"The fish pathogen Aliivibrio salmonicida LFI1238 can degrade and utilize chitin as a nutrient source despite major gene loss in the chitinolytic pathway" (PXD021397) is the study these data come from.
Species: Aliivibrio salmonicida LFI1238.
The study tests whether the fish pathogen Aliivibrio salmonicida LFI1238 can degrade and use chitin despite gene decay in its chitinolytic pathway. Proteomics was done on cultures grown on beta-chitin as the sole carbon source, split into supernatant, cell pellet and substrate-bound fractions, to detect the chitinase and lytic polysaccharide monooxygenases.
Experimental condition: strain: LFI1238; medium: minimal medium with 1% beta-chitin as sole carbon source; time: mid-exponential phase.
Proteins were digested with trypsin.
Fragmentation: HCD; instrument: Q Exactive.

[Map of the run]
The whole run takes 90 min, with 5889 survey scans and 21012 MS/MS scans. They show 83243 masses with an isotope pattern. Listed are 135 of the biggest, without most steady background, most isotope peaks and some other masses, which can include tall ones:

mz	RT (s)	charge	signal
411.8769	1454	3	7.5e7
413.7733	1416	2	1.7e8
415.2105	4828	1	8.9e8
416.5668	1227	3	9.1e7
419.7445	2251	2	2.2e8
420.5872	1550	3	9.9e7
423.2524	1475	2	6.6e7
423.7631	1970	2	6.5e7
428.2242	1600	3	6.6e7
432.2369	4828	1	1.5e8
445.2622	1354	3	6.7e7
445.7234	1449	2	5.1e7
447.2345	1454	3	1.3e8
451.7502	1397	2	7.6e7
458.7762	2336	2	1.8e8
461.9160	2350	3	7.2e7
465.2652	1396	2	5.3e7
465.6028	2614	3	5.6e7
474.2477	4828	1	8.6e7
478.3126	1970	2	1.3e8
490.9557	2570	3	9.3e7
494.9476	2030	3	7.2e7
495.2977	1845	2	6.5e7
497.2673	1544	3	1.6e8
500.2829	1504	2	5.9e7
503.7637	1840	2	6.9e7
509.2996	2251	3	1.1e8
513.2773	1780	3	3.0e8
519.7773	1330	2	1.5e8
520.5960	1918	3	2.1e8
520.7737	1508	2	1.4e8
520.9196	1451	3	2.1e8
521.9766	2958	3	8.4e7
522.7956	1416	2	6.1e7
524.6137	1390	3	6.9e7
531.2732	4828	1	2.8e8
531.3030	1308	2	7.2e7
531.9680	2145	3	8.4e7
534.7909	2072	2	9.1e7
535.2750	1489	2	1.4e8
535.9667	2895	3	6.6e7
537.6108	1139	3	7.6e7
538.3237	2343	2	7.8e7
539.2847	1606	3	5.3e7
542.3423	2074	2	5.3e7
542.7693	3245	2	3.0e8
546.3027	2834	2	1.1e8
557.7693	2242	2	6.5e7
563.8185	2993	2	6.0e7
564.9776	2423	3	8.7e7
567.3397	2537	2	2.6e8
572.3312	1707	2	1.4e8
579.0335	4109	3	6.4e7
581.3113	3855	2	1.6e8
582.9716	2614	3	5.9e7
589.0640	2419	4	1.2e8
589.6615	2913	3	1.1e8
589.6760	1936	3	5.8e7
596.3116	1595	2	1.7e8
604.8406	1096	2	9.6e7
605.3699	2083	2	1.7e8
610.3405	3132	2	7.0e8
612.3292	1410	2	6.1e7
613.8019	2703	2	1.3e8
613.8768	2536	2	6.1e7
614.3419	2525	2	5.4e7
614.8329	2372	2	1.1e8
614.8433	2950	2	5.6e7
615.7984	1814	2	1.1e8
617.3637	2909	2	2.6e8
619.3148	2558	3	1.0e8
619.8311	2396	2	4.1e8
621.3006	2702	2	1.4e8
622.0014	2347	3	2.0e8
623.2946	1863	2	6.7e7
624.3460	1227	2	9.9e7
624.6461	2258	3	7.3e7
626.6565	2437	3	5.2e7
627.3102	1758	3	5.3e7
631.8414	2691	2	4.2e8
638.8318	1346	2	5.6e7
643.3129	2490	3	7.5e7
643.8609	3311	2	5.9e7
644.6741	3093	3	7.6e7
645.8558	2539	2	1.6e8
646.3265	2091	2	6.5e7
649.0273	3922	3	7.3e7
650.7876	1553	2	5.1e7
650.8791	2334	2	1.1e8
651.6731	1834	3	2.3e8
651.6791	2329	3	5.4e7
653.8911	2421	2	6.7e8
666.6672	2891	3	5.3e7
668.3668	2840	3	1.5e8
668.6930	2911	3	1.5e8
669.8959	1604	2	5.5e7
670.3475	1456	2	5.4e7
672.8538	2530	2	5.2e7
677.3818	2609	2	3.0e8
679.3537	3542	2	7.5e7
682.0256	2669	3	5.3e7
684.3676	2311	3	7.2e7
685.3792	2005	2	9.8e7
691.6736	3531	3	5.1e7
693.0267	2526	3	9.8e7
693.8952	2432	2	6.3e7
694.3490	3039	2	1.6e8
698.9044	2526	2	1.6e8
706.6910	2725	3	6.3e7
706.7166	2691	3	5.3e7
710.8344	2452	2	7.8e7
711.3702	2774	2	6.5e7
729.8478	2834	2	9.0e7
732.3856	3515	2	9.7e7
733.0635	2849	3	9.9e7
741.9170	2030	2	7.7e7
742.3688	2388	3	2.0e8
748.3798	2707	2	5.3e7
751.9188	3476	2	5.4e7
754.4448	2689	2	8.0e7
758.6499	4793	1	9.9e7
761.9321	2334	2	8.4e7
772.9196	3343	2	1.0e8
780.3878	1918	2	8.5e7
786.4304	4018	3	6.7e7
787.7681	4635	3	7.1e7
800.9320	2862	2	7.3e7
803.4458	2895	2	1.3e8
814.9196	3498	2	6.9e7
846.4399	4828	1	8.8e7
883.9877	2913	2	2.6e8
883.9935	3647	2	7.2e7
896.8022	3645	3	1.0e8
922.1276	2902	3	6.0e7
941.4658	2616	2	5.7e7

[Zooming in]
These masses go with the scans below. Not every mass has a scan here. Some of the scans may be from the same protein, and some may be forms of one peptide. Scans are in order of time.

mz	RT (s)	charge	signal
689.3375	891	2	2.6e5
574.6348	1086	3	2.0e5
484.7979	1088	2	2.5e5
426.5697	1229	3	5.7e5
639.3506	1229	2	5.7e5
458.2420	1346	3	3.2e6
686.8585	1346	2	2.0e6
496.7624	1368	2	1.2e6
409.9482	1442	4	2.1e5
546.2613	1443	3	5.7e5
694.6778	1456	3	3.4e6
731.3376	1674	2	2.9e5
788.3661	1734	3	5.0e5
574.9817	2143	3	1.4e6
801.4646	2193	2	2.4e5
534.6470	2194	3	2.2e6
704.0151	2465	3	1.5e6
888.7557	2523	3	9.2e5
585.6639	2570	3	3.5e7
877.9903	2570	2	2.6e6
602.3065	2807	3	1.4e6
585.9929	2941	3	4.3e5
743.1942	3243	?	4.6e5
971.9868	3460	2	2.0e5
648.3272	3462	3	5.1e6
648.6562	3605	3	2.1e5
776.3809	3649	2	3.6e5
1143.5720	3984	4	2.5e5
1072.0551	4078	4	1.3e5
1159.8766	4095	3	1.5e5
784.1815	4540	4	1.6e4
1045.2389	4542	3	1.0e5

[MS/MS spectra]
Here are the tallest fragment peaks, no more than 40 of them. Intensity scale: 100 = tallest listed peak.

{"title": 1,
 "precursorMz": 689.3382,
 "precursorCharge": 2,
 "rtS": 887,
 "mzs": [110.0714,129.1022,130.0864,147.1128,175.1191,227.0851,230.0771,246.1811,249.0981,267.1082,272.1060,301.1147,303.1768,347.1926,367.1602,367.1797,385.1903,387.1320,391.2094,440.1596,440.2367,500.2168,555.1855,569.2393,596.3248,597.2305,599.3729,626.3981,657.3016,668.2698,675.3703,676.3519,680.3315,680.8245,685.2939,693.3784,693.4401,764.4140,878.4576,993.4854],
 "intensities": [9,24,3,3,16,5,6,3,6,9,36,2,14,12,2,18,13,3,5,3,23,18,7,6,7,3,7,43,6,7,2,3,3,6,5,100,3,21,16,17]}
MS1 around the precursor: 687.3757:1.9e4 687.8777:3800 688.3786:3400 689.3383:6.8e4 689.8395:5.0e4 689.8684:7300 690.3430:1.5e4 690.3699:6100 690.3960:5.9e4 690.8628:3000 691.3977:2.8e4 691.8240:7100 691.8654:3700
Potential peptides:
1) C[+39.9949]KIDNAPGVHGAR: moderate, 75%
2) another sequence or form: very low, 25%
From: Small ribosomal subunit protein uS4 (rpsD, B6EPU8), if the peptide is right
Peak identities: 110.07 (Imm-H), 175.12 (y1+), 230.08 (internal DN), 272.11 (b2+), 301.11 (internal DNA), 303.18 (y3+), 347.19 (y7++), 367.18 (b3-H2O+), 385.19 (b3+), 391.21 (internal PGVH), 440.24 (y4+), 500.22 (b4+), 596.32 (y6+), 597.23 (b5-NH3+), 657.30 (a6+), 668.27 (b6-NH3+), 676.35 (y7-NH3+), 680.33 (parent-H2O++), 680.82 (parent-NH3++), 685.29 (b6+), 693.38 (y7+), 764.41 (y8+), 878.46 (y9+), 993.49 (y10+)

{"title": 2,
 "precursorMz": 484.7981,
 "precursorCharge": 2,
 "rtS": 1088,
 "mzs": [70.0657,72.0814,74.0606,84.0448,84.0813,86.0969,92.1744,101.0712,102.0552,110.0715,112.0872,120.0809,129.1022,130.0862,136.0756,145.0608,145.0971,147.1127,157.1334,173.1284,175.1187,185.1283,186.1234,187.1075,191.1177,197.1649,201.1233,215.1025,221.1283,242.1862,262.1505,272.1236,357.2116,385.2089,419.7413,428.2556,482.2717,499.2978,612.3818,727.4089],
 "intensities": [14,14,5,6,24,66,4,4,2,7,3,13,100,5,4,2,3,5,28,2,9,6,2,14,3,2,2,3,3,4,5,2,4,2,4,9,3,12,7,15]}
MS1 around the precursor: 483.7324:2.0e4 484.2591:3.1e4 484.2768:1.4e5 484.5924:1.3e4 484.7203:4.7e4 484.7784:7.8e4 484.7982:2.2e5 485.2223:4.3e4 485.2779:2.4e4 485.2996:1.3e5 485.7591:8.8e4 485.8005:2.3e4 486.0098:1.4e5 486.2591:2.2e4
Potential peptides:
1) IKDLPNLR: very high, 99%
From: DNA transformation protein TfoX (tfoX, B6EH85)
Peak identities: 70.07 (Imm-P), 84.08 (Imm-K-NH3), 86.10 (Imm-L/I), 112.09 (Imm-R-NH3), 175.12 (y1+), 242.19 (b2+), 357.21 (b3+), 419.74 (y7-NH3++), 428.26 (y7++), 482.27 (y4-NH3+), 499.30 (y4+), 612.38 (y5+), 727.41 (y6+)

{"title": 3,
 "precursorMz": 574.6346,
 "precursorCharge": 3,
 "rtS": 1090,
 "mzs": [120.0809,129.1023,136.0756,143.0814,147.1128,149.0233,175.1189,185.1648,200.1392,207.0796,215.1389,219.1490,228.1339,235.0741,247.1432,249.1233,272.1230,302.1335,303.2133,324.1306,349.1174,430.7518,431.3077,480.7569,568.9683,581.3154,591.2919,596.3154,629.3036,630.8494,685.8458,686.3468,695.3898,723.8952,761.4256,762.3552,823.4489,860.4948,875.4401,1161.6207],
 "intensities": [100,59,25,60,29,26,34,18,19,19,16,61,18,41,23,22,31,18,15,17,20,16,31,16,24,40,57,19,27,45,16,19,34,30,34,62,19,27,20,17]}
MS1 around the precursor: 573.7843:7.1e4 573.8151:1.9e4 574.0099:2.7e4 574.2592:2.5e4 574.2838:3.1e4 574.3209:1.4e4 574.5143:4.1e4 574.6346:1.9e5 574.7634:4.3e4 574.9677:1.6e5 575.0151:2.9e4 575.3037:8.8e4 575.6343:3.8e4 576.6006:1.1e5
Potential peptides:
1) M[+15.9949]SNLVSDVVNTDKRK: very high, 99%
From: Ribosome-binding factor A (rbfA, B6ENE3)
Peak identities: 129.10 (y1-H2O+), 147.11 (y1+), 207.08 (a2+), 235.07 (b2+), 302.13 (internal VSD), 303.21 (y2+), 349.12 (b3+), 430.75 (y7++), 431.31 (y3+), 581.32 (y10++), 630.85 (y11++), 761.43 (y6+), 860.49 (y7+), 1161.62 (y10+)

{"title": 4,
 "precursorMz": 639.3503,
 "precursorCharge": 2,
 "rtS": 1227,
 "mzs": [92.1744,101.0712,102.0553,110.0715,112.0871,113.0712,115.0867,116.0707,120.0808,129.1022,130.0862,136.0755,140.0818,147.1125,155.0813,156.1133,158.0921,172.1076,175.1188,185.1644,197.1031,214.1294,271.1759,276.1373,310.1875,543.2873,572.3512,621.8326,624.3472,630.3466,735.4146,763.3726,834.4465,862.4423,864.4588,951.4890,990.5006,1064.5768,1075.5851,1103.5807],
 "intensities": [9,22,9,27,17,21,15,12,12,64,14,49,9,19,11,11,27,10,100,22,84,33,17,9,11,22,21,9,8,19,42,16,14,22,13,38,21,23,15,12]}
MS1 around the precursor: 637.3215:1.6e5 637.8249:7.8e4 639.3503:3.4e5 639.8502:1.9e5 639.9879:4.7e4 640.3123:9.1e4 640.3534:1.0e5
Potential peptides:
1) GRLSEYGVQLR: very high, 99%
From: Small ribosomal subunit protein uS4 (rpsD, B6EPU8)
Peak identities: 101.07 (Imm-Q), 102.06 (Imm-E), 112.09 (Imm-R-NH3), 136.08 (Imm-Y), 158.09 (y1-NH3+), 175.12 (y1+), 197.10 (b2-NH3+), 214.13 (b2+), 271.18 (y2-NH3+), 310.19 (b3-NH3+), 543.29 (b5+), 572.35 (y5+), 630.35 (parent-H2O++), 735.41 (y6+), 763.37 (b7+), 834.45 (a8+), 862.44 (b8+), 864.46 (y7+), 951.49 (y8+), 990.50 (b9+), 1064.58 (y9+), 1075.59 (a10+), 1103.58 (b10+)

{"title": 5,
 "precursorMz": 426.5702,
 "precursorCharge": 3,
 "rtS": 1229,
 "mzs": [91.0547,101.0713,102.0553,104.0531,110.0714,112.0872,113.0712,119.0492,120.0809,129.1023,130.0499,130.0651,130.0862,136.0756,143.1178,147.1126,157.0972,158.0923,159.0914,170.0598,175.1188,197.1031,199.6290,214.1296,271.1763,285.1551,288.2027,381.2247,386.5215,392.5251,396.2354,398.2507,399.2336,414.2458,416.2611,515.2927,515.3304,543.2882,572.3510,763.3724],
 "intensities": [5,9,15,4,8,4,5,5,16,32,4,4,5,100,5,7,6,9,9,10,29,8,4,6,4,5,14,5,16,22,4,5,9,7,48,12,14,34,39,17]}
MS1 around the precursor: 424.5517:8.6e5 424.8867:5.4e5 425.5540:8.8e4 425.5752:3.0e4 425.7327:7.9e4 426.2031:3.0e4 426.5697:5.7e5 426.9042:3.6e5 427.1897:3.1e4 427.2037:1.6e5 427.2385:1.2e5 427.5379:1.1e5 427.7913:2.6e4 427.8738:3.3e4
The same neutral mass as scan 4, in a different charge state and at about the same time. Shared peaks include that scan's b2+, b5+, b7+, y1+ and y5+.
Potential peptides:
1) GRLSEYGVQLR: very high, 99%
From: Small ribosomal subunit protein uS4 (rpsD, B6EPU8)
Peak identities: 101.07 (Imm-Q), 102.06 (Imm-E), 112.09 (Imm-R-NH3), 129.10 (internal GV-CO), 136.08 (Imm-Y), 157.10 (internal GV), 158.09 (y1-NH3+), 175.12 (y1+), 197.10 (b2-NH3+), 214.13 (b2+), 271.18 (y2-NH3+), 285.16 (internal GVQ), 288.20 (y2+), 396.24 (b4-H2O+), 398.25 (y3-H2O+), 399.23 (y3-NH3+), 414.25 (b4+), 416.26 (y3+), 515.29 (a5+), 515.33 (y4+), 543.29 (b5+), 572.35 (y5+), 763.37 (b7+)

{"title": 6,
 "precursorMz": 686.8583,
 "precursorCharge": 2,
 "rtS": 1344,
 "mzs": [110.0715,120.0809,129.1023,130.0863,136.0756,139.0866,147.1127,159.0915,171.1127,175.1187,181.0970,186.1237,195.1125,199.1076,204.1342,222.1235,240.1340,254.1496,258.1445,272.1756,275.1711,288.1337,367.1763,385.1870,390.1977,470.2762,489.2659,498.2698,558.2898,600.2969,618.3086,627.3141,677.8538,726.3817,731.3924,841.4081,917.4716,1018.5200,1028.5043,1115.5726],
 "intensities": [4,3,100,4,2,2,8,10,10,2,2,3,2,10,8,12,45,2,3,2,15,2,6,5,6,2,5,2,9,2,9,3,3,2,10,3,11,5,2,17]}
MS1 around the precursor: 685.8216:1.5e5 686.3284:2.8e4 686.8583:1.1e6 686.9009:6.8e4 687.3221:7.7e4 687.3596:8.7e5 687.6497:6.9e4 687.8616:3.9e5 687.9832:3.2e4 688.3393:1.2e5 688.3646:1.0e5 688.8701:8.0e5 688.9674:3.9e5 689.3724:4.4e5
Potential peptides:
1) EKPTWIEVDAGK: very high, 99%
From: Small ribosomal subunit protein uS4 (rpsD, B6EPU8)
Peak identities: 129.10 (y1-H2O+), 130.09 (y1-NH3+), 147.11 (y1+), 159.09 (Imm-W), 171.11 (internal PT-CO), 181.10 (internal PT-H2O), 186.12 (y2-H2O+), 199.11 (internal PT), 204.13 (y2+), 240.13 (b2-H2O+), 258.14 (b2+), 275.17 (y3+), 288.13 (internal TW), 367.18 (internal PTW-H2O), 385.19 (internal PTW), 390.20 (y4+), 489.27 (y5+), 498.27 (internal PTWI), 558.29 (y10++), 600.30 (y6-H2O+), 618.31 (y6+), 627.31 (internal PTWIE), 677.85 (parent-H2O++), 726.38 (internal PTWIEV), 731.39 (y7+), 917.47 (y8+), 1018.52 (y9+), 1115.57 (y10+)

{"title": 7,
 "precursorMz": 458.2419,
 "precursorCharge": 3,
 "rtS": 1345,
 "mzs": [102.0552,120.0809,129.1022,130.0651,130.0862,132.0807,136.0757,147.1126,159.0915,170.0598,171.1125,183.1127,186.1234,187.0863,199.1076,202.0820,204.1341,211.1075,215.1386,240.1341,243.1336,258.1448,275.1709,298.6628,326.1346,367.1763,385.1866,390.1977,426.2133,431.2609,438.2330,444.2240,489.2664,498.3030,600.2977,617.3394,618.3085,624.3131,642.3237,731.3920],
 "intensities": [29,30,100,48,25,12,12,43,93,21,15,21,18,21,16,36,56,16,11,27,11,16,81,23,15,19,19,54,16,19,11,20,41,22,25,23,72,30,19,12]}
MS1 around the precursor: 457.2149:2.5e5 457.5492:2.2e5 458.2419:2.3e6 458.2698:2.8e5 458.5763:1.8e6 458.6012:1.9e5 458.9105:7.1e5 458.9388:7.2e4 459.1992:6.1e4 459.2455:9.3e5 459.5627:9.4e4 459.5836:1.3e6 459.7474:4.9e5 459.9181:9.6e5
The same neutral mass as scan 6, in a different charge state and at about the same time. Recurring here: scan 6's b2+, y1+, y2+, y3+, y4+, y5+, y6+ and y7+.
Potential peptides:
1) EKPTWIEVDAGK: very high, 99%
From: Small ribosomal subunit protein uS4 (rpsD, B6EPU8)
Peak identities: 102.06 (a1+), 129.10 (y1-H2O+), 130.09 (y1-NH3+), 147.11 (y1+), 159.09 (Imm-W), 171.11 (internal PT-CO), 186.12 (y2-H2O+), 187.09 (y4-NH3++), 199.11 (internal PT), 204.13 (y2+), 215.14 (internal IE-CO), 240.13 (b2-H2O+), 243.13 (internal IE), 258.14 (b2+), 275.17 (y3+), 367.18 (internal PTW-H2O), 385.19 (internal PTW), 390.20 (y4+), 438.23 (b4-H2O+), 489.27 (y5+), 600.30 (y6-H2O+), 618.31 (y6+), 624.31 (b5-H2O+), 642.32 (b5+), 731.39 (y7+)

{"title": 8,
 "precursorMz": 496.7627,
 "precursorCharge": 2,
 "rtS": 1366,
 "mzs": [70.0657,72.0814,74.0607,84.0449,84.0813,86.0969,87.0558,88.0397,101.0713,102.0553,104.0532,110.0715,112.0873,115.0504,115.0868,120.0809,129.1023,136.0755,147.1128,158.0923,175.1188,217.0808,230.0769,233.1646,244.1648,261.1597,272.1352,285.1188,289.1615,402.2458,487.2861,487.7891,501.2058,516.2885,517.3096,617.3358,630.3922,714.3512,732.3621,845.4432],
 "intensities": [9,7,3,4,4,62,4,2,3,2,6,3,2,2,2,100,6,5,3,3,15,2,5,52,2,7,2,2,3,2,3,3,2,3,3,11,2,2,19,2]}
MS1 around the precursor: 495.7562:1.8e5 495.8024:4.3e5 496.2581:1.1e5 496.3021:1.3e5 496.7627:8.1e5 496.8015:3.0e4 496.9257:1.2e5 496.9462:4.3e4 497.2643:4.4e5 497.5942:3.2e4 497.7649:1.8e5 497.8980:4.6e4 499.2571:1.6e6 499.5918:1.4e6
Potential peptides:
1) FLDTNLNR: very high, 99%
From: Succinylglutamate desuccinylase (astE, B6EN05)
Peak identities: 74.06 (Imm-T), 86.10 (Imm-L/I), 87.06 (Imm-N), 88.04 (Imm-D), 112.09 (Imm-R-NH3), 120.08 (Imm-F), 158.09 (y1-NH3+), 175.12 (y1+), 217.08 (internal DT), 233.16 (a2+), 261.16 (b2+), 272.14 (y2-NH3+), 289.16 (y2+), 402.25 (y3+), 516.29 (y4+), 617.34 (y5+), 714.35 (y6-H2O+), 732.36 (y6+), 845.44 (y7+)

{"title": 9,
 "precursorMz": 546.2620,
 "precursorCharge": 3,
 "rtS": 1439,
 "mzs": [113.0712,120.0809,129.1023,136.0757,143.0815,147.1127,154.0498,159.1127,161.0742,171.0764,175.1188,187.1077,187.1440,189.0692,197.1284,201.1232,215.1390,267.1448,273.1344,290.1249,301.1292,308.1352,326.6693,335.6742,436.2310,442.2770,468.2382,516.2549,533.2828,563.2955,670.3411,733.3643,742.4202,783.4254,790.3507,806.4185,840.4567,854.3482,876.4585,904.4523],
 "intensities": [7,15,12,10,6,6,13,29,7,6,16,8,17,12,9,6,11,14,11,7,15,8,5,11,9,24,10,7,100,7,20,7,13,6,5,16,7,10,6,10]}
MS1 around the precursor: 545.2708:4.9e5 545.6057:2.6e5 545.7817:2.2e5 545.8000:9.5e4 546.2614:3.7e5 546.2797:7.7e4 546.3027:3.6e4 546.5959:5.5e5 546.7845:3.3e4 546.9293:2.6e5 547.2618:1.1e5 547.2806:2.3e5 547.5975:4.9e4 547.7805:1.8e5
Potential peptides:
1) SM[+15.9949]HYTFAIHPFNR: high, 90%
From: Succinylglutamate desuccinylase (astE, B6EN05)
Peak identities: 120.08 (Imm-F), 136.08 (Imm-Y), 171.08 (b2-CH4SO+), 175.12 (y1+), 267.14 (y4++), 273.13 (internal HY-CO), 301.13 (internal HY), 308.14 (b3-CH4SO+), 335.67 (y5++), 436.23 (y3+), 468.24 (y11+++), 516.25 (y4-NH3+), 533.28 (y4+), 670.34 (y5+), 783.43 (y6+), 790.35 (b7-CH4SO+), 854.35 (b7+)

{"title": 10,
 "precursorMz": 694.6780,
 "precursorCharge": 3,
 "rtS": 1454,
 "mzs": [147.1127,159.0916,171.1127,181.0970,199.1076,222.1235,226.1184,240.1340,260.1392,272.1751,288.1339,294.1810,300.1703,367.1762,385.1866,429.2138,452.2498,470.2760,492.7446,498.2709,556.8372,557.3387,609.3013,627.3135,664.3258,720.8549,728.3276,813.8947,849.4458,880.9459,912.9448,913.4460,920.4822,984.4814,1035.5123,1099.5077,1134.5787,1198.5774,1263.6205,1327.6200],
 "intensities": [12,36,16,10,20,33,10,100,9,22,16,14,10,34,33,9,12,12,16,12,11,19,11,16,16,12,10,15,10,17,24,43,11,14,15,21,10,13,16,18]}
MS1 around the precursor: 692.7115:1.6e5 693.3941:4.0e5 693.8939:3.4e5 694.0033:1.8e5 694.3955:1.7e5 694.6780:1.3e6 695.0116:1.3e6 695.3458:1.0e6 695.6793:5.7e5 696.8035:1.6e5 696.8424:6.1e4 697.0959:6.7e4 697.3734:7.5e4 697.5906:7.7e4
Compared with scan 7, the neutral mass is about 709.31 Da heavier. Shared peaks include that scan's y1+. Shifted by that mass: scan 7's y2+ to 913.45 (y8+ here), y3+ to 984.48 (y9+ here), y4+ to 1099.51 (y10+ here), y5+ to 1198.58 (y11+ here), y6+ to 1327.62 (y12+ here).
Potential peptides:
1) EKPTWIEVDAGKM[+15.9949]EGTFK: very high, 99%
From: Small ribosomal subunit protein uS4 (rpsD, B6EPU8)
Peak identities: 147.11 (y1+), 159.09 (Imm-W), 171.11 (internal PT-CO), 181.10 (internal PT-H2O), 199.11 (internal PT), 240.13 (b2-H2O+), 260.14 (internal TW-CO), 272.18 (internal WI-CO), 288.13 (internal TW), 294.18 (y2+), 300.17 (internal WI), 367.18 (internal PTW-H2O), 385.19 (internal PTW), 429.21 (internal WIE), 452.25 (y4+), 492.74 (y9++), 498.27 (internal PTWI), 627.31 (internal PTWIE), 664.33 (y6-CH4SO+), 720.85 (y13++), 728.33 (y6+), 813.89 (y14++), 849.45 (y8-CH4SO+), 880.95 (y16-CH4SO++), 912.94 (y16++), 913.45 (y8+), 920.48 (y9-CH4SO+), 984.48 (y9+), 1035.51 (y10-CH4SO+), 1099.51 (y10+), 1134.58 (y11-CH4SO+), 1198.58 (y11+), 1263.62 (y12-CH4SO+), 1327.62 (y12+)

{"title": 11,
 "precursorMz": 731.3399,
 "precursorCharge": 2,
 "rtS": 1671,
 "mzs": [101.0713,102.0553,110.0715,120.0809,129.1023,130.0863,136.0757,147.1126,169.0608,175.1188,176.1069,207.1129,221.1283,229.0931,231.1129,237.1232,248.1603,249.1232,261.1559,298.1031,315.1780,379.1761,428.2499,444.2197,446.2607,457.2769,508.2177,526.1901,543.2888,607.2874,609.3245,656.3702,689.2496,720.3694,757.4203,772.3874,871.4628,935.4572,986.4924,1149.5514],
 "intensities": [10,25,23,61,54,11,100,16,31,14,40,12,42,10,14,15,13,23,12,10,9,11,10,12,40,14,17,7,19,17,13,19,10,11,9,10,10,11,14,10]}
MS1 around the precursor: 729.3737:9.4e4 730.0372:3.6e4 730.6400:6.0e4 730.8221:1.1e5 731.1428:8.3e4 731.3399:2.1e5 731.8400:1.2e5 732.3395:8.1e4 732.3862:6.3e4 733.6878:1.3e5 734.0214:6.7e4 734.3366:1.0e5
Potential peptides:
1) FTYDNTLVEGM[+15.9949]R: very high, 99%
From: Ribosome-binding factor A (rbfA, B6ENE3)
Peak identities: 102.06 (Imm-E), 120.08 (Imm-F), 136.08 (Imm-Y), 175.12 (y1+), 221.13 (a2+), 231.11 (b2-H2O+), 249.12 (b2+), 315.18 (y3-CH4SO+), 379.18 (y3+), 428.25 (internal NTLV), 444.22 (y4-CH4SO+), 508.22 (y4+), 543.29 (y5-CH4SO+), 607.29 (y5+), 656.37 (y6-CH4SO+), 720.37 (y6+), 757.42 (y7-CH4SO+), 871.46 (y8-CH4SO+), 935.46 (y8+), 986.49 (y9-CH4SO+), 1149.55 (y10-CH4SO+)

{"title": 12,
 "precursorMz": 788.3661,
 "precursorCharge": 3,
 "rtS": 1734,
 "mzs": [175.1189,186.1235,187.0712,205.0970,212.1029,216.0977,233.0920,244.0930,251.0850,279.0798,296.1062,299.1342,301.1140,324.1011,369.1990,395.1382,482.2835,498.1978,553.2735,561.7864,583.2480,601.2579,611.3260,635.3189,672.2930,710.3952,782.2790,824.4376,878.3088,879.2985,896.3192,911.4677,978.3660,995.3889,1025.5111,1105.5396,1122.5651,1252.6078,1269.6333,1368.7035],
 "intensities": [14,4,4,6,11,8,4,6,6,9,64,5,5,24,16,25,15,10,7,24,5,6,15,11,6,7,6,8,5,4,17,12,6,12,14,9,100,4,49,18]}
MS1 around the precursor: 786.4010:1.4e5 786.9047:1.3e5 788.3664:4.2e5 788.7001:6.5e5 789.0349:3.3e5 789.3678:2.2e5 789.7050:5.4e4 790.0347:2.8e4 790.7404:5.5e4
Potential peptides:
1) C[+57.0215]YASGGGENVVFPNSNVEIGHR: very high, 99%
From: Succinylglutamate desuccinylase (astE, B6EN05)
Peak identities: 175.12 (y1+), 187.07 (internal GE), 212.10 (internal PN), 216.10 (internal ASG), 244.09 (internal EN), 296.11 (a2+), 299.13 (internal PNS), 301.11 (internal GEN), 324.10 (b2+), 369.20 (y3+), 395.14 (b3+), 482.28 (y4+), 553.27 (y10-NH3++), 561.79 (y10++), 611.33 (y5+), 635.32 (y11++), 710.40 (y6+), 782.28 (b8+), 824.44 (y7+), 878.31 (b9-H2O+), 879.30 (b9-NH3+), 896.32 (b9+), 911.47 (y8+), 978.37 (b10-NH3+), 995.39 (b10+), 1025.51 (y9+), 1105.54 (y10-NH3+), 1122.57 (y10+), 1252.61 (y11-NH3+), 1269.63 (y11+), 1368.70 (y12+)

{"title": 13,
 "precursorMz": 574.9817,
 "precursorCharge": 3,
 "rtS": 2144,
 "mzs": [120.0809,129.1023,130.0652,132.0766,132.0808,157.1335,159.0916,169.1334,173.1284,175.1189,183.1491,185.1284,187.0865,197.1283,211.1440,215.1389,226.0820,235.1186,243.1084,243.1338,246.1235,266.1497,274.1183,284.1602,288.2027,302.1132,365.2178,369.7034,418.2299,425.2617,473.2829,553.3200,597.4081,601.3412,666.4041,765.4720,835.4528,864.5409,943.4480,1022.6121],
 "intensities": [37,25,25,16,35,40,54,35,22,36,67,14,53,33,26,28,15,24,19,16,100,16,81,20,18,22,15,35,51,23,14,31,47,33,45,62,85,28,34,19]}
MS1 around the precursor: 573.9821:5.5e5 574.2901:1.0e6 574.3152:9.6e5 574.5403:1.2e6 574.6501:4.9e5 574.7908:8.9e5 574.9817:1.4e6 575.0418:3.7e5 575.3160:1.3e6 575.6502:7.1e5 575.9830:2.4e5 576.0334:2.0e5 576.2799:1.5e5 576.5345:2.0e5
Potential peptides:
1) SWELANGTVVIQHIR: very high, 99%
From: Succinylglutamate desuccinylase (astE, B6EN05)
Peak identities: 159.09 (Imm-W), 175.12 (y1+), 243.11 (internal ANG), 246.12 (a2+), 274.12 (b2+), 288.20 (y2+), 425.26 (y3+), 553.32 (y4+), 666.40 (y5+), 765.47 (y6+), 864.54 (y7+), 1022.61 (y9+)

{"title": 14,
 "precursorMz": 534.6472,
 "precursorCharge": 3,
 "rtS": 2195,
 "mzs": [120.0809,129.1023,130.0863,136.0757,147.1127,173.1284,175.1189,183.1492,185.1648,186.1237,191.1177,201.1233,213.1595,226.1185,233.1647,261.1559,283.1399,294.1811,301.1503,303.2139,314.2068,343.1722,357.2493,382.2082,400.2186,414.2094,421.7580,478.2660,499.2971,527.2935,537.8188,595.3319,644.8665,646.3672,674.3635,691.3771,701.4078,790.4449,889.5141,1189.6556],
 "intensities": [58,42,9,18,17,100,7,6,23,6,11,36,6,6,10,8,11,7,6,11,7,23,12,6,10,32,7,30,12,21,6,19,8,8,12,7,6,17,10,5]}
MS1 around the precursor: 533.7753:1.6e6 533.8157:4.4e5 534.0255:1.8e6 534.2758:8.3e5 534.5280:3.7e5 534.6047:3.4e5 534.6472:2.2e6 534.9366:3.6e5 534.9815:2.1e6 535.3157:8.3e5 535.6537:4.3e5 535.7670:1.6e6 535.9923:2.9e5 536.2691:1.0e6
Potential peptides:
1) SILVN[+0.9840]GKVVNVPSFK: very high, 99%
From: Small ribosomal subunit protein uS4 (rpsD, B6EPU8)
Peak identities: 120.08 (Imm-F), 129.10 (y1-H2O+), 130.09 (y1-NH3+), 147.11 (y1+), 173.13 (a2+), 185.16 (internal LV-CO), 186.12 (internal GK), 201.12 (b2+), 213.16 (internal LV), 294.18 (y2+), 301.15 (internal N[+0.9840]GK), 314.21 (b3+), 400.22 (internal VN[+0.9840]GK), 478.27 (y4+), 537.82 (y10++), 595.33 (y11++), 644.87 (y12++), 646.37 (b13-NH3++), 691.38 (y6+), 701.41 (y13++), 790.44 (y7+), 889.51 (y8+), 1189.66 (y11+)

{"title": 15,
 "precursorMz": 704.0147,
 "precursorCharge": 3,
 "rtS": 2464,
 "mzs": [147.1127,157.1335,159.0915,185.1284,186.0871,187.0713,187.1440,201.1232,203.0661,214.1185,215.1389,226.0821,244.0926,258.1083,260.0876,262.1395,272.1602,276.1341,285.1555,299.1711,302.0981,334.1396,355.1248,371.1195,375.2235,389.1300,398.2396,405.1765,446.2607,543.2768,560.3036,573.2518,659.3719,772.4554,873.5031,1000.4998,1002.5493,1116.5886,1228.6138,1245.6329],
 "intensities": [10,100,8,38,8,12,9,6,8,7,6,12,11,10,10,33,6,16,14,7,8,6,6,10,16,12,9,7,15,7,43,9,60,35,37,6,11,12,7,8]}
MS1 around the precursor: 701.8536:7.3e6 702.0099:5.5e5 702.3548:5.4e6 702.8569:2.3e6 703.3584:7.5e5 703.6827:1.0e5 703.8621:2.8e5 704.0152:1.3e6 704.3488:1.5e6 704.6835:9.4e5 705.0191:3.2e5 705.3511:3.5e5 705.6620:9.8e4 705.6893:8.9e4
Potential peptides: unassigned

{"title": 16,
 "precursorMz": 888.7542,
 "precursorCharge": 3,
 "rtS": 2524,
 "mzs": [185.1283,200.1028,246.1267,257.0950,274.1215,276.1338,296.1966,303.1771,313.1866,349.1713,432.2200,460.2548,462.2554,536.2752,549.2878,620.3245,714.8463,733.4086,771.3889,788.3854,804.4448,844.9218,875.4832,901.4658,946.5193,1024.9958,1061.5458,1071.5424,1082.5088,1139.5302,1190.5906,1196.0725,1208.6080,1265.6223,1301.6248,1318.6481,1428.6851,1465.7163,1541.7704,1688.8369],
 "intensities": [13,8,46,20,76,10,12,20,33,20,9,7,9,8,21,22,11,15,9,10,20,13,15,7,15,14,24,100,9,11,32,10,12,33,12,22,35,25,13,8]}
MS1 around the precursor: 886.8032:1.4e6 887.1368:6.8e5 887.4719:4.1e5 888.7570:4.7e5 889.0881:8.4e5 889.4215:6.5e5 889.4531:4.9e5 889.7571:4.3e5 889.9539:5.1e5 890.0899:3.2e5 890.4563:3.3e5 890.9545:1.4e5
Potential peptides:
1) LC[+57.0215]LNDSC[+57.0215]LFIYGHPQATLEEQR: very high, 99%
From: Succinylglutamate desuccinylase (astE, B6EN05)
Peak identities: 200.10 (internal QA), 246.13 (a2+), 274.12 (b2+), 303.18 (y2+), 432.22 (y3+), 536.28 (y9++), 714.85 (y12++), 771.39 (y13++), 844.92 (y14++), 901.47 (y15++), 1025.00 (y17++), 1071.54 (y9+), 1082.51 (y18++), 1139.53 (y19++), 1190.59 (y10-H2O+), 1196.07 (y20++), 1208.61 (y10+), 1265.62 (y11+), 1428.69 (y12+), 1541.77 (y13+), 1688.84 (y14+)
Apparently also in the isolation window: LAQFQEDAAALASISDK (2+, m/z 889.45): 185.13 (b2+), 313.19 (b3+), 349.17 (y3+), 460.25 (b4+), 462.26 (y4+), 549.29 (y5+), 620.32 (y6+), 733.41 (y7+), 804.44 (y8+), 875.48 (y9+), 946.52 (y10+), 1061.55 (y11+), 1318.65 (y13+), 1465.72 (y14+)

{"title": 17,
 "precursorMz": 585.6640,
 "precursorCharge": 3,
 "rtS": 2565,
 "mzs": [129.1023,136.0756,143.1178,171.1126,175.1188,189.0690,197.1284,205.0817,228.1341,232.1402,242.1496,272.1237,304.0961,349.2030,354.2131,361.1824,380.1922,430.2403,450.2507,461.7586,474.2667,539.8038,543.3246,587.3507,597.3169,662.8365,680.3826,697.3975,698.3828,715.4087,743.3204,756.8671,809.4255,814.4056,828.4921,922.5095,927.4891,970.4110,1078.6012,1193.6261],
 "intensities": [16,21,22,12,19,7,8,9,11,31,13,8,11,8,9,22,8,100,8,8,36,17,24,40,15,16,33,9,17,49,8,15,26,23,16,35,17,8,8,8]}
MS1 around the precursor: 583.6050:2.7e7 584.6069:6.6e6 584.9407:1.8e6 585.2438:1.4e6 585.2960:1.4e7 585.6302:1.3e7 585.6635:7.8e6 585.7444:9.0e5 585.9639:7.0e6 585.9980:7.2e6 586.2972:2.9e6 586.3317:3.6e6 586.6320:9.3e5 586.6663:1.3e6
Potential peptides:
1) IKGNTGENLLQLLEGR: very high, 99%
From: Small ribosomal subunit protein uS4 (rpsD, B6EPU8)
Peak identities: 175.12 (y1+), 232.14 (y2+), 349.20 (y6-H2O++), 361.18 (y3+), 474.27 (y4+), 587.35 (y5+), 697.40 (y6-H2O+), 698.38 (y6-NH3+), 715.41 (y6+), 814.41 (b8+), 828.49 (y7+), 927.49 (b9+)
Apparently also in the isolation window: AGLGMMDGVLEHIPSAR (3+, m/z 585.30): 242.15 (b3+), 430.24 (y4+), 543.32 (y5+), 680.38 (y6+), 809.43 (y7+), 922.51 (y8+), 1078.60 (y10+), 1193.63 (y11+)

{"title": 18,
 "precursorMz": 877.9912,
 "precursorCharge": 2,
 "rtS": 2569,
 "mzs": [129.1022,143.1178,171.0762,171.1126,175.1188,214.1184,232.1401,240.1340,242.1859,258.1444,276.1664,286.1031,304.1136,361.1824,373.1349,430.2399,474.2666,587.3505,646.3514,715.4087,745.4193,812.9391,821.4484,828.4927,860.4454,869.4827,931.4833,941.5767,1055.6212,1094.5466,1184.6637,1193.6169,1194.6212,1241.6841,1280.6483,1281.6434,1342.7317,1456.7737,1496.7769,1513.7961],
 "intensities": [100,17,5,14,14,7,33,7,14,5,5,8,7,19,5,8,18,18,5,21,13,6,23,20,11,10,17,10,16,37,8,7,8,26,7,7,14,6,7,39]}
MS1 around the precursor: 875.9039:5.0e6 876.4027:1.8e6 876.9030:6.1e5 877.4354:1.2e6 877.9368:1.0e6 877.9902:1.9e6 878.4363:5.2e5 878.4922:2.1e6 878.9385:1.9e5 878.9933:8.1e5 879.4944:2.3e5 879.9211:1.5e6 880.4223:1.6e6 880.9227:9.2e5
The same neutral mass as scan 17, at another charge and at about the same time. Recurring here: that scan's y1+, y2+, y3+, y4+, y5+, y6+ and y7+.
Potential peptides:
1) IKGNTGENLLQLLEGR: very high, 99%
From: Small ribosomal subunit protein uS4 (rpsD, B6EPU8)
Peak identities: 175.12 (y1+), 232.14 (y2+), 242.19 (b2+), 361.18 (y3+), 474.27 (y4+), 587.35 (y5+), 715.41 (y6+), 812.94 (y15-NH3++), 821.45 (y15++), 828.49 (y7+), 869.48 (parent-NH3++), 941.58 (y8+), 1055.62 (y9+), 1184.66 (y10+), 1241.68 (y11+), 1342.73 (y12+), 1456.77 (y13+), 1496.78 (y14-NH3+), 1513.80 (y14+)

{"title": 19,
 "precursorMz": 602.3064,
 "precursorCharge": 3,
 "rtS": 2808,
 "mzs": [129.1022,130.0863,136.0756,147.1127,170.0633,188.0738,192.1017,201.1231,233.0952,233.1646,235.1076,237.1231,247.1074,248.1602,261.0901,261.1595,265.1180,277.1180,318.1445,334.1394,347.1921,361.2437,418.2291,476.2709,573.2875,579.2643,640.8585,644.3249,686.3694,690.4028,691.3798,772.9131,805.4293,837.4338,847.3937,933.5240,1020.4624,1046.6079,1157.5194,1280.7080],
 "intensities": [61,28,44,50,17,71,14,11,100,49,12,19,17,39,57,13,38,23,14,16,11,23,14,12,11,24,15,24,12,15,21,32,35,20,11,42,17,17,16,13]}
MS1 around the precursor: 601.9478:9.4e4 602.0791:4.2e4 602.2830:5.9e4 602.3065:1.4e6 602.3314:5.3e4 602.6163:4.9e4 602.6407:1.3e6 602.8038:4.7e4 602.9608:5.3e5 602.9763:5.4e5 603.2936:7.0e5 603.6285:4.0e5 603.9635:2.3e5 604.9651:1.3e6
Potential peptides:
1) MEYTSFIKDTLDLTK: very high, 99%
From: Succinylglutamate desuccinylase (astE, B6EN05)
Peak identities: 129.10 (y1-H2O+), 130.09 (y1-NH3+), 136.08 (Imm-Y), 147.11 (y1+), 233.10 (a2+), 235.11 (internal SF), 237.12 (internal YT-CO), 247.11 (internal YT-H2O), 248.16 (y2+), 261.09 (b2+), 265.12 (internal YT), 361.24 (y3+), 476.27 (y4+), 640.86 (y11++), 690.40 (y6+), 691.38 (y12++), 772.91 (y13++), 805.43 (y7+), 837.43 (y14++), 933.52 (y8+), 1046.61 (y9+), 1280.71 (y11+)
Apparently also in the isolation window: IFEFLHDFNPEAAEK (3+, m/z 602.96): 261.16 (b2+), 347.19 (y3+), 418.23 (y4+), 644.32 (y6+), 1020.46 (y9+), 1157.52 (y10+)

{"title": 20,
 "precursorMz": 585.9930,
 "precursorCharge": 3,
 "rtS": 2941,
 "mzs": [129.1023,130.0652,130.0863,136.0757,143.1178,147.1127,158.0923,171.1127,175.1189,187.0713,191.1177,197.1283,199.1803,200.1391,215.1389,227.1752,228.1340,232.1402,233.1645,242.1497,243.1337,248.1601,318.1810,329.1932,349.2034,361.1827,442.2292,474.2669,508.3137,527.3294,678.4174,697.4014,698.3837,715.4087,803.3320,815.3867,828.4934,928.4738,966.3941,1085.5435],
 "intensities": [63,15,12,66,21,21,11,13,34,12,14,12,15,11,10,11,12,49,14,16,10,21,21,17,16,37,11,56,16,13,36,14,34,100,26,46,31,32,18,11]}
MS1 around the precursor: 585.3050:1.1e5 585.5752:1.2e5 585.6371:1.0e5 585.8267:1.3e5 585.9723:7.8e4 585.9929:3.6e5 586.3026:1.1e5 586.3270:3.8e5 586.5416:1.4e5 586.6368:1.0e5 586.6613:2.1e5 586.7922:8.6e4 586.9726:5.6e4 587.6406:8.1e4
Relative to scan 17, the neutral mass is about 0.99 Da heavier. The peaks in common include that scan's y1+, y2+, y3+, y4+, y6+ and y7+. Moved by the same mass: scan 17's b8+ to 815.39, b9+ to 928.47.
Potential peptides:
1) IKGNTGEN[+0.9840]LLQLLEGR: low, 60%
2) IKGN[+0.9840]TGENLLQLLEGR: very low, 30%
3) another sequence or form: very low, 10%
From: Small ribosomal subunit protein uS4 (rpsD, B6EPU8)
Peak identities (best match): 158.09 (y1-NH3+), 175.12 (y1+), 187.07 (internal GE), 199.18 (internal LL-CO), 215.14 (internal LE-CO), 227.18 (internal LL), 232.14 (y2+), 242.15 (internal LQ), 243.13 (internal LE), 349.20 (y6-H2O++), 361.18 (y3+), 474.27 (y4+), 697.40 (y6-H2O+), 715.41 (y6+), 815.39 (b8+), 828.49 (y7+), 928.47 (b9+)

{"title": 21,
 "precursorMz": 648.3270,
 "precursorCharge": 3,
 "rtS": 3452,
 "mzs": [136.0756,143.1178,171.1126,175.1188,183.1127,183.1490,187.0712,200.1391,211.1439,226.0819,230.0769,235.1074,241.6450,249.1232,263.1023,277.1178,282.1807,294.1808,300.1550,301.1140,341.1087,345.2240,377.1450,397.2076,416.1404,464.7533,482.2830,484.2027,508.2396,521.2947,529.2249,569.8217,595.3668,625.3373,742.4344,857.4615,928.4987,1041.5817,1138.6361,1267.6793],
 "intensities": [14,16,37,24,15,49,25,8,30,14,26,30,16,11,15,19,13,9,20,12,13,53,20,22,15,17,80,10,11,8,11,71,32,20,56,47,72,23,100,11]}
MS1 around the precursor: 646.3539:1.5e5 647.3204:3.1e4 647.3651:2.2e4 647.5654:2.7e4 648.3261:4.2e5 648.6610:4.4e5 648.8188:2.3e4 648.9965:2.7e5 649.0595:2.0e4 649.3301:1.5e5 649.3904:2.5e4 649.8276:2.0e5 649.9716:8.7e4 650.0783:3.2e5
Potential peptides:
1) LGENDFEPLADFIHGLR: very high, 99%
From: Succinylglutamate desuccinylase (astE, B6EN05)
Peak identities: 143.12 (a2+), 171.11 (b2+), 175.12 (y1+), 183.15 (internal PL-CO), 187.07 (internal GE), 211.14 (internal PL), 230.08 (internal ND), 235.11 (internal DF-CO), 241.65 (y4++), 249.12 (internal FE-CO), 263.10 (internal DF), 277.12 (internal FE), 282.18 (internal PLA), 300.16 (b3+), 301.11 (internal GEN), 345.22 (y3+), 377.15 (internal NDF), 397.21 (internal PLAD), 416.14 (internal GEND), 464.75 (y8++), 482.28 (y4+), 521.29 (y9++), 529.22 (b5+), 569.82 (y10++), 595.37 (y5+), 625.34 (y11-H2O++), 742.43 (y6+), 857.46 (y7+), 928.50 (y8+), 1041.58 (y9+), 1138.64 (y10+), 1267.68 (y11+)

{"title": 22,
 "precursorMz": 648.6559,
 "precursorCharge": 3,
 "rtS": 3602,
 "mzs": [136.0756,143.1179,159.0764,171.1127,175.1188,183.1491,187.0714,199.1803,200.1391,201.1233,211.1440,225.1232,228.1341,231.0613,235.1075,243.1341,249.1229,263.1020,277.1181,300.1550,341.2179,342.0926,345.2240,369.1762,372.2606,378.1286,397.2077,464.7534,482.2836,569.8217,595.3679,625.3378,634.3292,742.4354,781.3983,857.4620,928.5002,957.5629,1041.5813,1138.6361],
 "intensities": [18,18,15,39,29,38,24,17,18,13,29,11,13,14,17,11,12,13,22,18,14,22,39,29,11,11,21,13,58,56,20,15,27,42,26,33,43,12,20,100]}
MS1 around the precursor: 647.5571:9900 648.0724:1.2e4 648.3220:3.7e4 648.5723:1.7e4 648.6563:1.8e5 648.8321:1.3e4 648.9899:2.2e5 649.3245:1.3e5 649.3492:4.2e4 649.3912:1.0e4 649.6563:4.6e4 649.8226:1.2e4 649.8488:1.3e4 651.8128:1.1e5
Relative to scan 21, this peptide measures about 0.99 Da heavier. Recurring here: that scan's y5+, y6+, y7+, y8+, y8++, y9+, y10+ and y10++.
Potential peptides:
1) LGEN[+0.9840]DFEPLADFIHGLR: high, 85%
2) LGENDFEPLADFIHGLR with an M+1 precursor: very low, 5%
From: Succinylglutamate desuccinylase (astE, B6EN05)
Peak identities (best match): 143.12 (a2+), 159.08 (internal GE-CO), 171.11 (b2+), 175.12 (y1+), 183.15 (internal PL-CO), 187.07 (internal GE), 211.14 (internal PL), 231.06 (internal N[+0.9840]D), 235.11 (internal DF-CO), 249.12 (internal FE-CO), 263.10 (internal DF), 277.12 (internal FE), 300.16 (b3+), 345.22 (y3+), 378.13 (internal N[+0.9840]DF), 397.21 (internal PLAD), 464.75 (y8++), 482.28 (y4+), 569.82 (y10++), 595.37 (y5+), 625.34 (y11-H2O++), 742.44 (y6+), 857.46 (y7+), 928.50 (y8+), 1041.58 (y9+), 1138.64 (y10+)

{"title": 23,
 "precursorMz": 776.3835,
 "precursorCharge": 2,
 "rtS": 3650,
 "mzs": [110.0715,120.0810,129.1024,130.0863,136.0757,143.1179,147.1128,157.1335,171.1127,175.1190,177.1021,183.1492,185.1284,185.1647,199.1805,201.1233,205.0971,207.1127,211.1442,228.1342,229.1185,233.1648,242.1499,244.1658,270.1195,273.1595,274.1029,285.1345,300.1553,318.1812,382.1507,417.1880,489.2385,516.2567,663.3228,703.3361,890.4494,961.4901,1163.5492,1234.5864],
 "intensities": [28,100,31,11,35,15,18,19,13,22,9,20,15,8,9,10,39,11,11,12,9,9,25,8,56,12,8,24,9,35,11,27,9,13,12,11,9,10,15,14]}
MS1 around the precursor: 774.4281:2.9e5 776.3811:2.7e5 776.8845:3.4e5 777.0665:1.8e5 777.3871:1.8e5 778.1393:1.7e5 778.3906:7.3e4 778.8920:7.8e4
Potential peptides: no peptide assigned

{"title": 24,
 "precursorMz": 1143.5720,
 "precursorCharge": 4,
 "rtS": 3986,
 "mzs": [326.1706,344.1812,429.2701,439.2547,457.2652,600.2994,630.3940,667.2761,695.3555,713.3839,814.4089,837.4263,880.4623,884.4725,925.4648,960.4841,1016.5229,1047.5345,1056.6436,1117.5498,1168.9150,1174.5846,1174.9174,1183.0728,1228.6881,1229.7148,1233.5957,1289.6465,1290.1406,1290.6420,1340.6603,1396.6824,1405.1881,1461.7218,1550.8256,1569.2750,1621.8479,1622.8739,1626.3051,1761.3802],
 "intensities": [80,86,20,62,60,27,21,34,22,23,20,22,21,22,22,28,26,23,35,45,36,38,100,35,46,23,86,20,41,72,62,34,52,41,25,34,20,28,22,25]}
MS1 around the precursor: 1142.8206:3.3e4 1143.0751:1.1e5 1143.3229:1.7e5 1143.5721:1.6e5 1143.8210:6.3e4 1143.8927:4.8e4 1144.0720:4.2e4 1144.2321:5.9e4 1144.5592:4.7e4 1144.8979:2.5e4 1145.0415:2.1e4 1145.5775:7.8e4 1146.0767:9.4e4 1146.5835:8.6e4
Potential peptides: unidentified

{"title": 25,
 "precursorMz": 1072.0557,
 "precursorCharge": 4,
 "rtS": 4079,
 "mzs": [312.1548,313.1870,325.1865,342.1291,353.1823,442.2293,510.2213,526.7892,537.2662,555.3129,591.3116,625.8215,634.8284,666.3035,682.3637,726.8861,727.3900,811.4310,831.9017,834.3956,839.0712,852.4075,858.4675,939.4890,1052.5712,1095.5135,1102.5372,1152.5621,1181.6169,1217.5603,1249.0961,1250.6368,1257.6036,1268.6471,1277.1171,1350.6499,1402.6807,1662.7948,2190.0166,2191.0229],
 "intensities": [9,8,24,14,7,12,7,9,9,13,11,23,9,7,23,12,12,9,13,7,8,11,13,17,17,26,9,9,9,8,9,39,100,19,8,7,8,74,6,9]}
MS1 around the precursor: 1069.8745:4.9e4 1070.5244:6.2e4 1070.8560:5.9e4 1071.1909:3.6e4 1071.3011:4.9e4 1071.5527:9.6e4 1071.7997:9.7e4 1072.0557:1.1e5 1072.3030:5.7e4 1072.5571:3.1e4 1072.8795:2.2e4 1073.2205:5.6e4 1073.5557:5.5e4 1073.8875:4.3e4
Potential peptides: unassigned

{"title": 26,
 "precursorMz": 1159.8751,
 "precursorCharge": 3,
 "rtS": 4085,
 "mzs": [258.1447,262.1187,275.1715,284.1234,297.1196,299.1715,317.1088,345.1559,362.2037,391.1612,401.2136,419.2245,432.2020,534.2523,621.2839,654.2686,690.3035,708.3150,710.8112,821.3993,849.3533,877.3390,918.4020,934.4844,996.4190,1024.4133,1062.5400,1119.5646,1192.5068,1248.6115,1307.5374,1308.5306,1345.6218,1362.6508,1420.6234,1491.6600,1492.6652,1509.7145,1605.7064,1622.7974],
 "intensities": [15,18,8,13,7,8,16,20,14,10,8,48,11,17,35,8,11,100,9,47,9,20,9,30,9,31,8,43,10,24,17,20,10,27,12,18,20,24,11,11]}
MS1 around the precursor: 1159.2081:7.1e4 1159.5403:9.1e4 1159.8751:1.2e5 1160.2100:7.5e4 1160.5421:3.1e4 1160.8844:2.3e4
Potential peptides:
1) SNDFEFHFPADLANFTLFNEGQLLSSDGSQK with an M+2 precursor: very high, 98%
From: Succinylglutamate desuccinylase (astE, B6EN05)
Peak identities: 258.14 (y2-NH3+), 262.12 (internal NF), 275.17 (y2+), 284.12 (internal PAD), 299.17 (internal LAN), 317.11 (b3+), 362.20 (y3+), 391.16 (internal FNE), 401.21 (y4-H2O+), 419.22 (y4+), 432.20 (internal FHF), 534.25 (y5+), 621.28 (y6+), 654.27 (b11++), 690.30 (y7-H2O+), 708.32 (y7+), 710.81 (b12++), 821.40 (y8+), 849.35 (a7+), 877.34 (b7+), 918.40 (b16-H2O++), 934.48 (y9+), 996.42 (a8+), 1024.41 (b8+), 1062.54 (y10+), 1119.56 (y11+), 1192.51 (b10+), 1248.61 (y12+), 1307.54 (b11+), 1308.53 (b11+ 13C), 1345.62 (y13-NH3+), 1362.65 (y13+), 1420.62 (b12+), 1491.66 (b13+), 1492.67 (b13+ 13C), 1509.71 (y14+), 1605.71 (b14+), 1622.80 (y15+)

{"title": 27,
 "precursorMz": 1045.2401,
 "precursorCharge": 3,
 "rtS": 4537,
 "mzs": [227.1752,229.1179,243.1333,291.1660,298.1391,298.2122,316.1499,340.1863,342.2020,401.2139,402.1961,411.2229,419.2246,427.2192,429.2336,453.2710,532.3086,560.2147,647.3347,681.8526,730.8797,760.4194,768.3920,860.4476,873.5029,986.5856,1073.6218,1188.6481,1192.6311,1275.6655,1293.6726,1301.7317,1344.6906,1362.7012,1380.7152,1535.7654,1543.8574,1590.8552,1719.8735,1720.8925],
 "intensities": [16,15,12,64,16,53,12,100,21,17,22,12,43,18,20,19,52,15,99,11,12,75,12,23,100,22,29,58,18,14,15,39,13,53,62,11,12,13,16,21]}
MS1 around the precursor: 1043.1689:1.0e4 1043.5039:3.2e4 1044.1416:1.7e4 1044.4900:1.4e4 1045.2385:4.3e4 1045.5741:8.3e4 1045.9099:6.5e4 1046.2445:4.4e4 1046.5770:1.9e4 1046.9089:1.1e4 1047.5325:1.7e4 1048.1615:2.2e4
Potential peptides:
1) AIILSSGIHGNETSPIEILDSILIDIQSGK: very high, 99%
From: Succinylglutamate desuccinylase (astE, B6EN05)
Peak identities: 227.18 (internal II), 229.12 (internal LD), 243.13 (internal IE), 291.17 (y3+), 298.14 (internal LDS-H2O), 298.21 (b3+), 316.15 (internal LDS), 340.19 (internal PIE), 342.20 (internal ILD), 401.21 (y4-H2O+), 402.20 (y4-NH3+), 419.22 (y4+), 427.22 (internal SPIE), 429.23 (internal ILDS), 453.27 (internal PIEI), 532.31 (y5+), 647.33 (y6+), 681.85 (b14-H2O++), 760.42 (y7+), 860.45 (b17++), 873.50 (y8+), 986.59 (y9+), 1073.62 (y10+), 1188.65 (y11+), 1192.63 (b12+), 1275.67 (b13-H2O+), 1293.67 (b13+), 1301.73 (y12+), 1362.70 (b14-H2O+), 1380.72 (b14+), 1543.86 (y14+), 1590.86 (b16+)

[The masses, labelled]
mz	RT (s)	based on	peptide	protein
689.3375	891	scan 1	C[+39.9949]KIDNAPGVHGAR (uncertain)	rpsD, if the peptide is right
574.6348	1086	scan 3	M[+15.9949]SNLVSDVVNTDKRK	rbfA
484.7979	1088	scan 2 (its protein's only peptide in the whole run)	IKDLPNLR	tfoX (rests on one peptide)
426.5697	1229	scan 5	GRLSEYGVQLR	rpsD
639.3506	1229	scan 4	GRLSEYGVQLR	rpsD
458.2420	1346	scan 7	EKPTWIEVDAGK	rpsD
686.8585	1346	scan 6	EKPTWIEVDAGK	rpsD
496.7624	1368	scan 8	FLDTNLNR	astE
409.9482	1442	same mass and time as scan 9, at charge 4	SM[+15.9949]HYTFAIHPFNR	astE
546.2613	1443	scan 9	SM[+15.9949]HYTFAIHPFNR	astE
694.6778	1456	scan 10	EKPTWIEVDAGKM[+15.9949]EGTFK	rpsD
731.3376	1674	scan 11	FTYDNTLVEGM[+15.9949]R	rbfA
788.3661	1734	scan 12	C[+57.0215]YASGGGENVVFPNSNVEIGHR	astE
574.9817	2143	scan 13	SWELANGTVVIQHIR	astE
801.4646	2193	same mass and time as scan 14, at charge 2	SILVN[+0.9840]GKVVNVPSFK	rpsD
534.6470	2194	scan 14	SILVN[+0.9840]GKVVNVPSFK	rpsD
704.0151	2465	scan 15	unassigned	-
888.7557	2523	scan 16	LC[+57.0215]LNDSC[+57.0215]LFIYGHPQATLEEQR	astE
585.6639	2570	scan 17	IKGNTGENLLQLLEGR	rpsD
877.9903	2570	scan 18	IKGNTGENLLQLLEGR	rpsD
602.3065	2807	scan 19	MEYTSFIKDTLDLTK	astE
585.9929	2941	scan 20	IKGNTGEN[+0.9840]LLQLLEGR (site uncertain)	rpsD
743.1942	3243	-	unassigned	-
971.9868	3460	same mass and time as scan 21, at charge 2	LGENDFEPLADFIHGLR	astE
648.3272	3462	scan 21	LGENDFEPLADFIHGLR	astE
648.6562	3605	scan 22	LGEN[+0.9840]DFEPLADFIHGLR	astE
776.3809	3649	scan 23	unassigned	-
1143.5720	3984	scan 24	unassigned	-
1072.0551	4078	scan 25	unassigned	-
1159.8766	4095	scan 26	SNDFEFHFPADLANFTLFNEGQLLSSDGSQK with an M+2 precursor	astE
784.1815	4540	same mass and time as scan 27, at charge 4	AIILSSGIHGNETSPIEILDSILIDIQSGK	astE
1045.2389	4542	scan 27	AIILSSGIHGNETSPIEILDSILIDIQSGK	astE

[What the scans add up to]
- Scans 3 and 11: 2 peptides of Ribosome-binding factor A (rbfA, B6ENE3). These scans cover residues 95-121 of its 135 residues.
- Scans 4, 5, 6, 7, 10, 14, 17, 18 and 20: 5 peptides of Small ribosomal subunit protein uS4 (rpsD, B6EPU8). These scans cover residues 46-56, 82-97, 122-136 and 166-183 of its 206 residues. Scan 1 may belong here too.
- Scans 8, 9, 12, 13, 16, 19, 21, 22, 26 and 27: 9 peptides of Succinylglutamate desuccinylase (astE, B6EN05). These scans cover residues 1-15, 21-35, 49-108, 157-169, 222-238 and 275-327 of its 337 residues.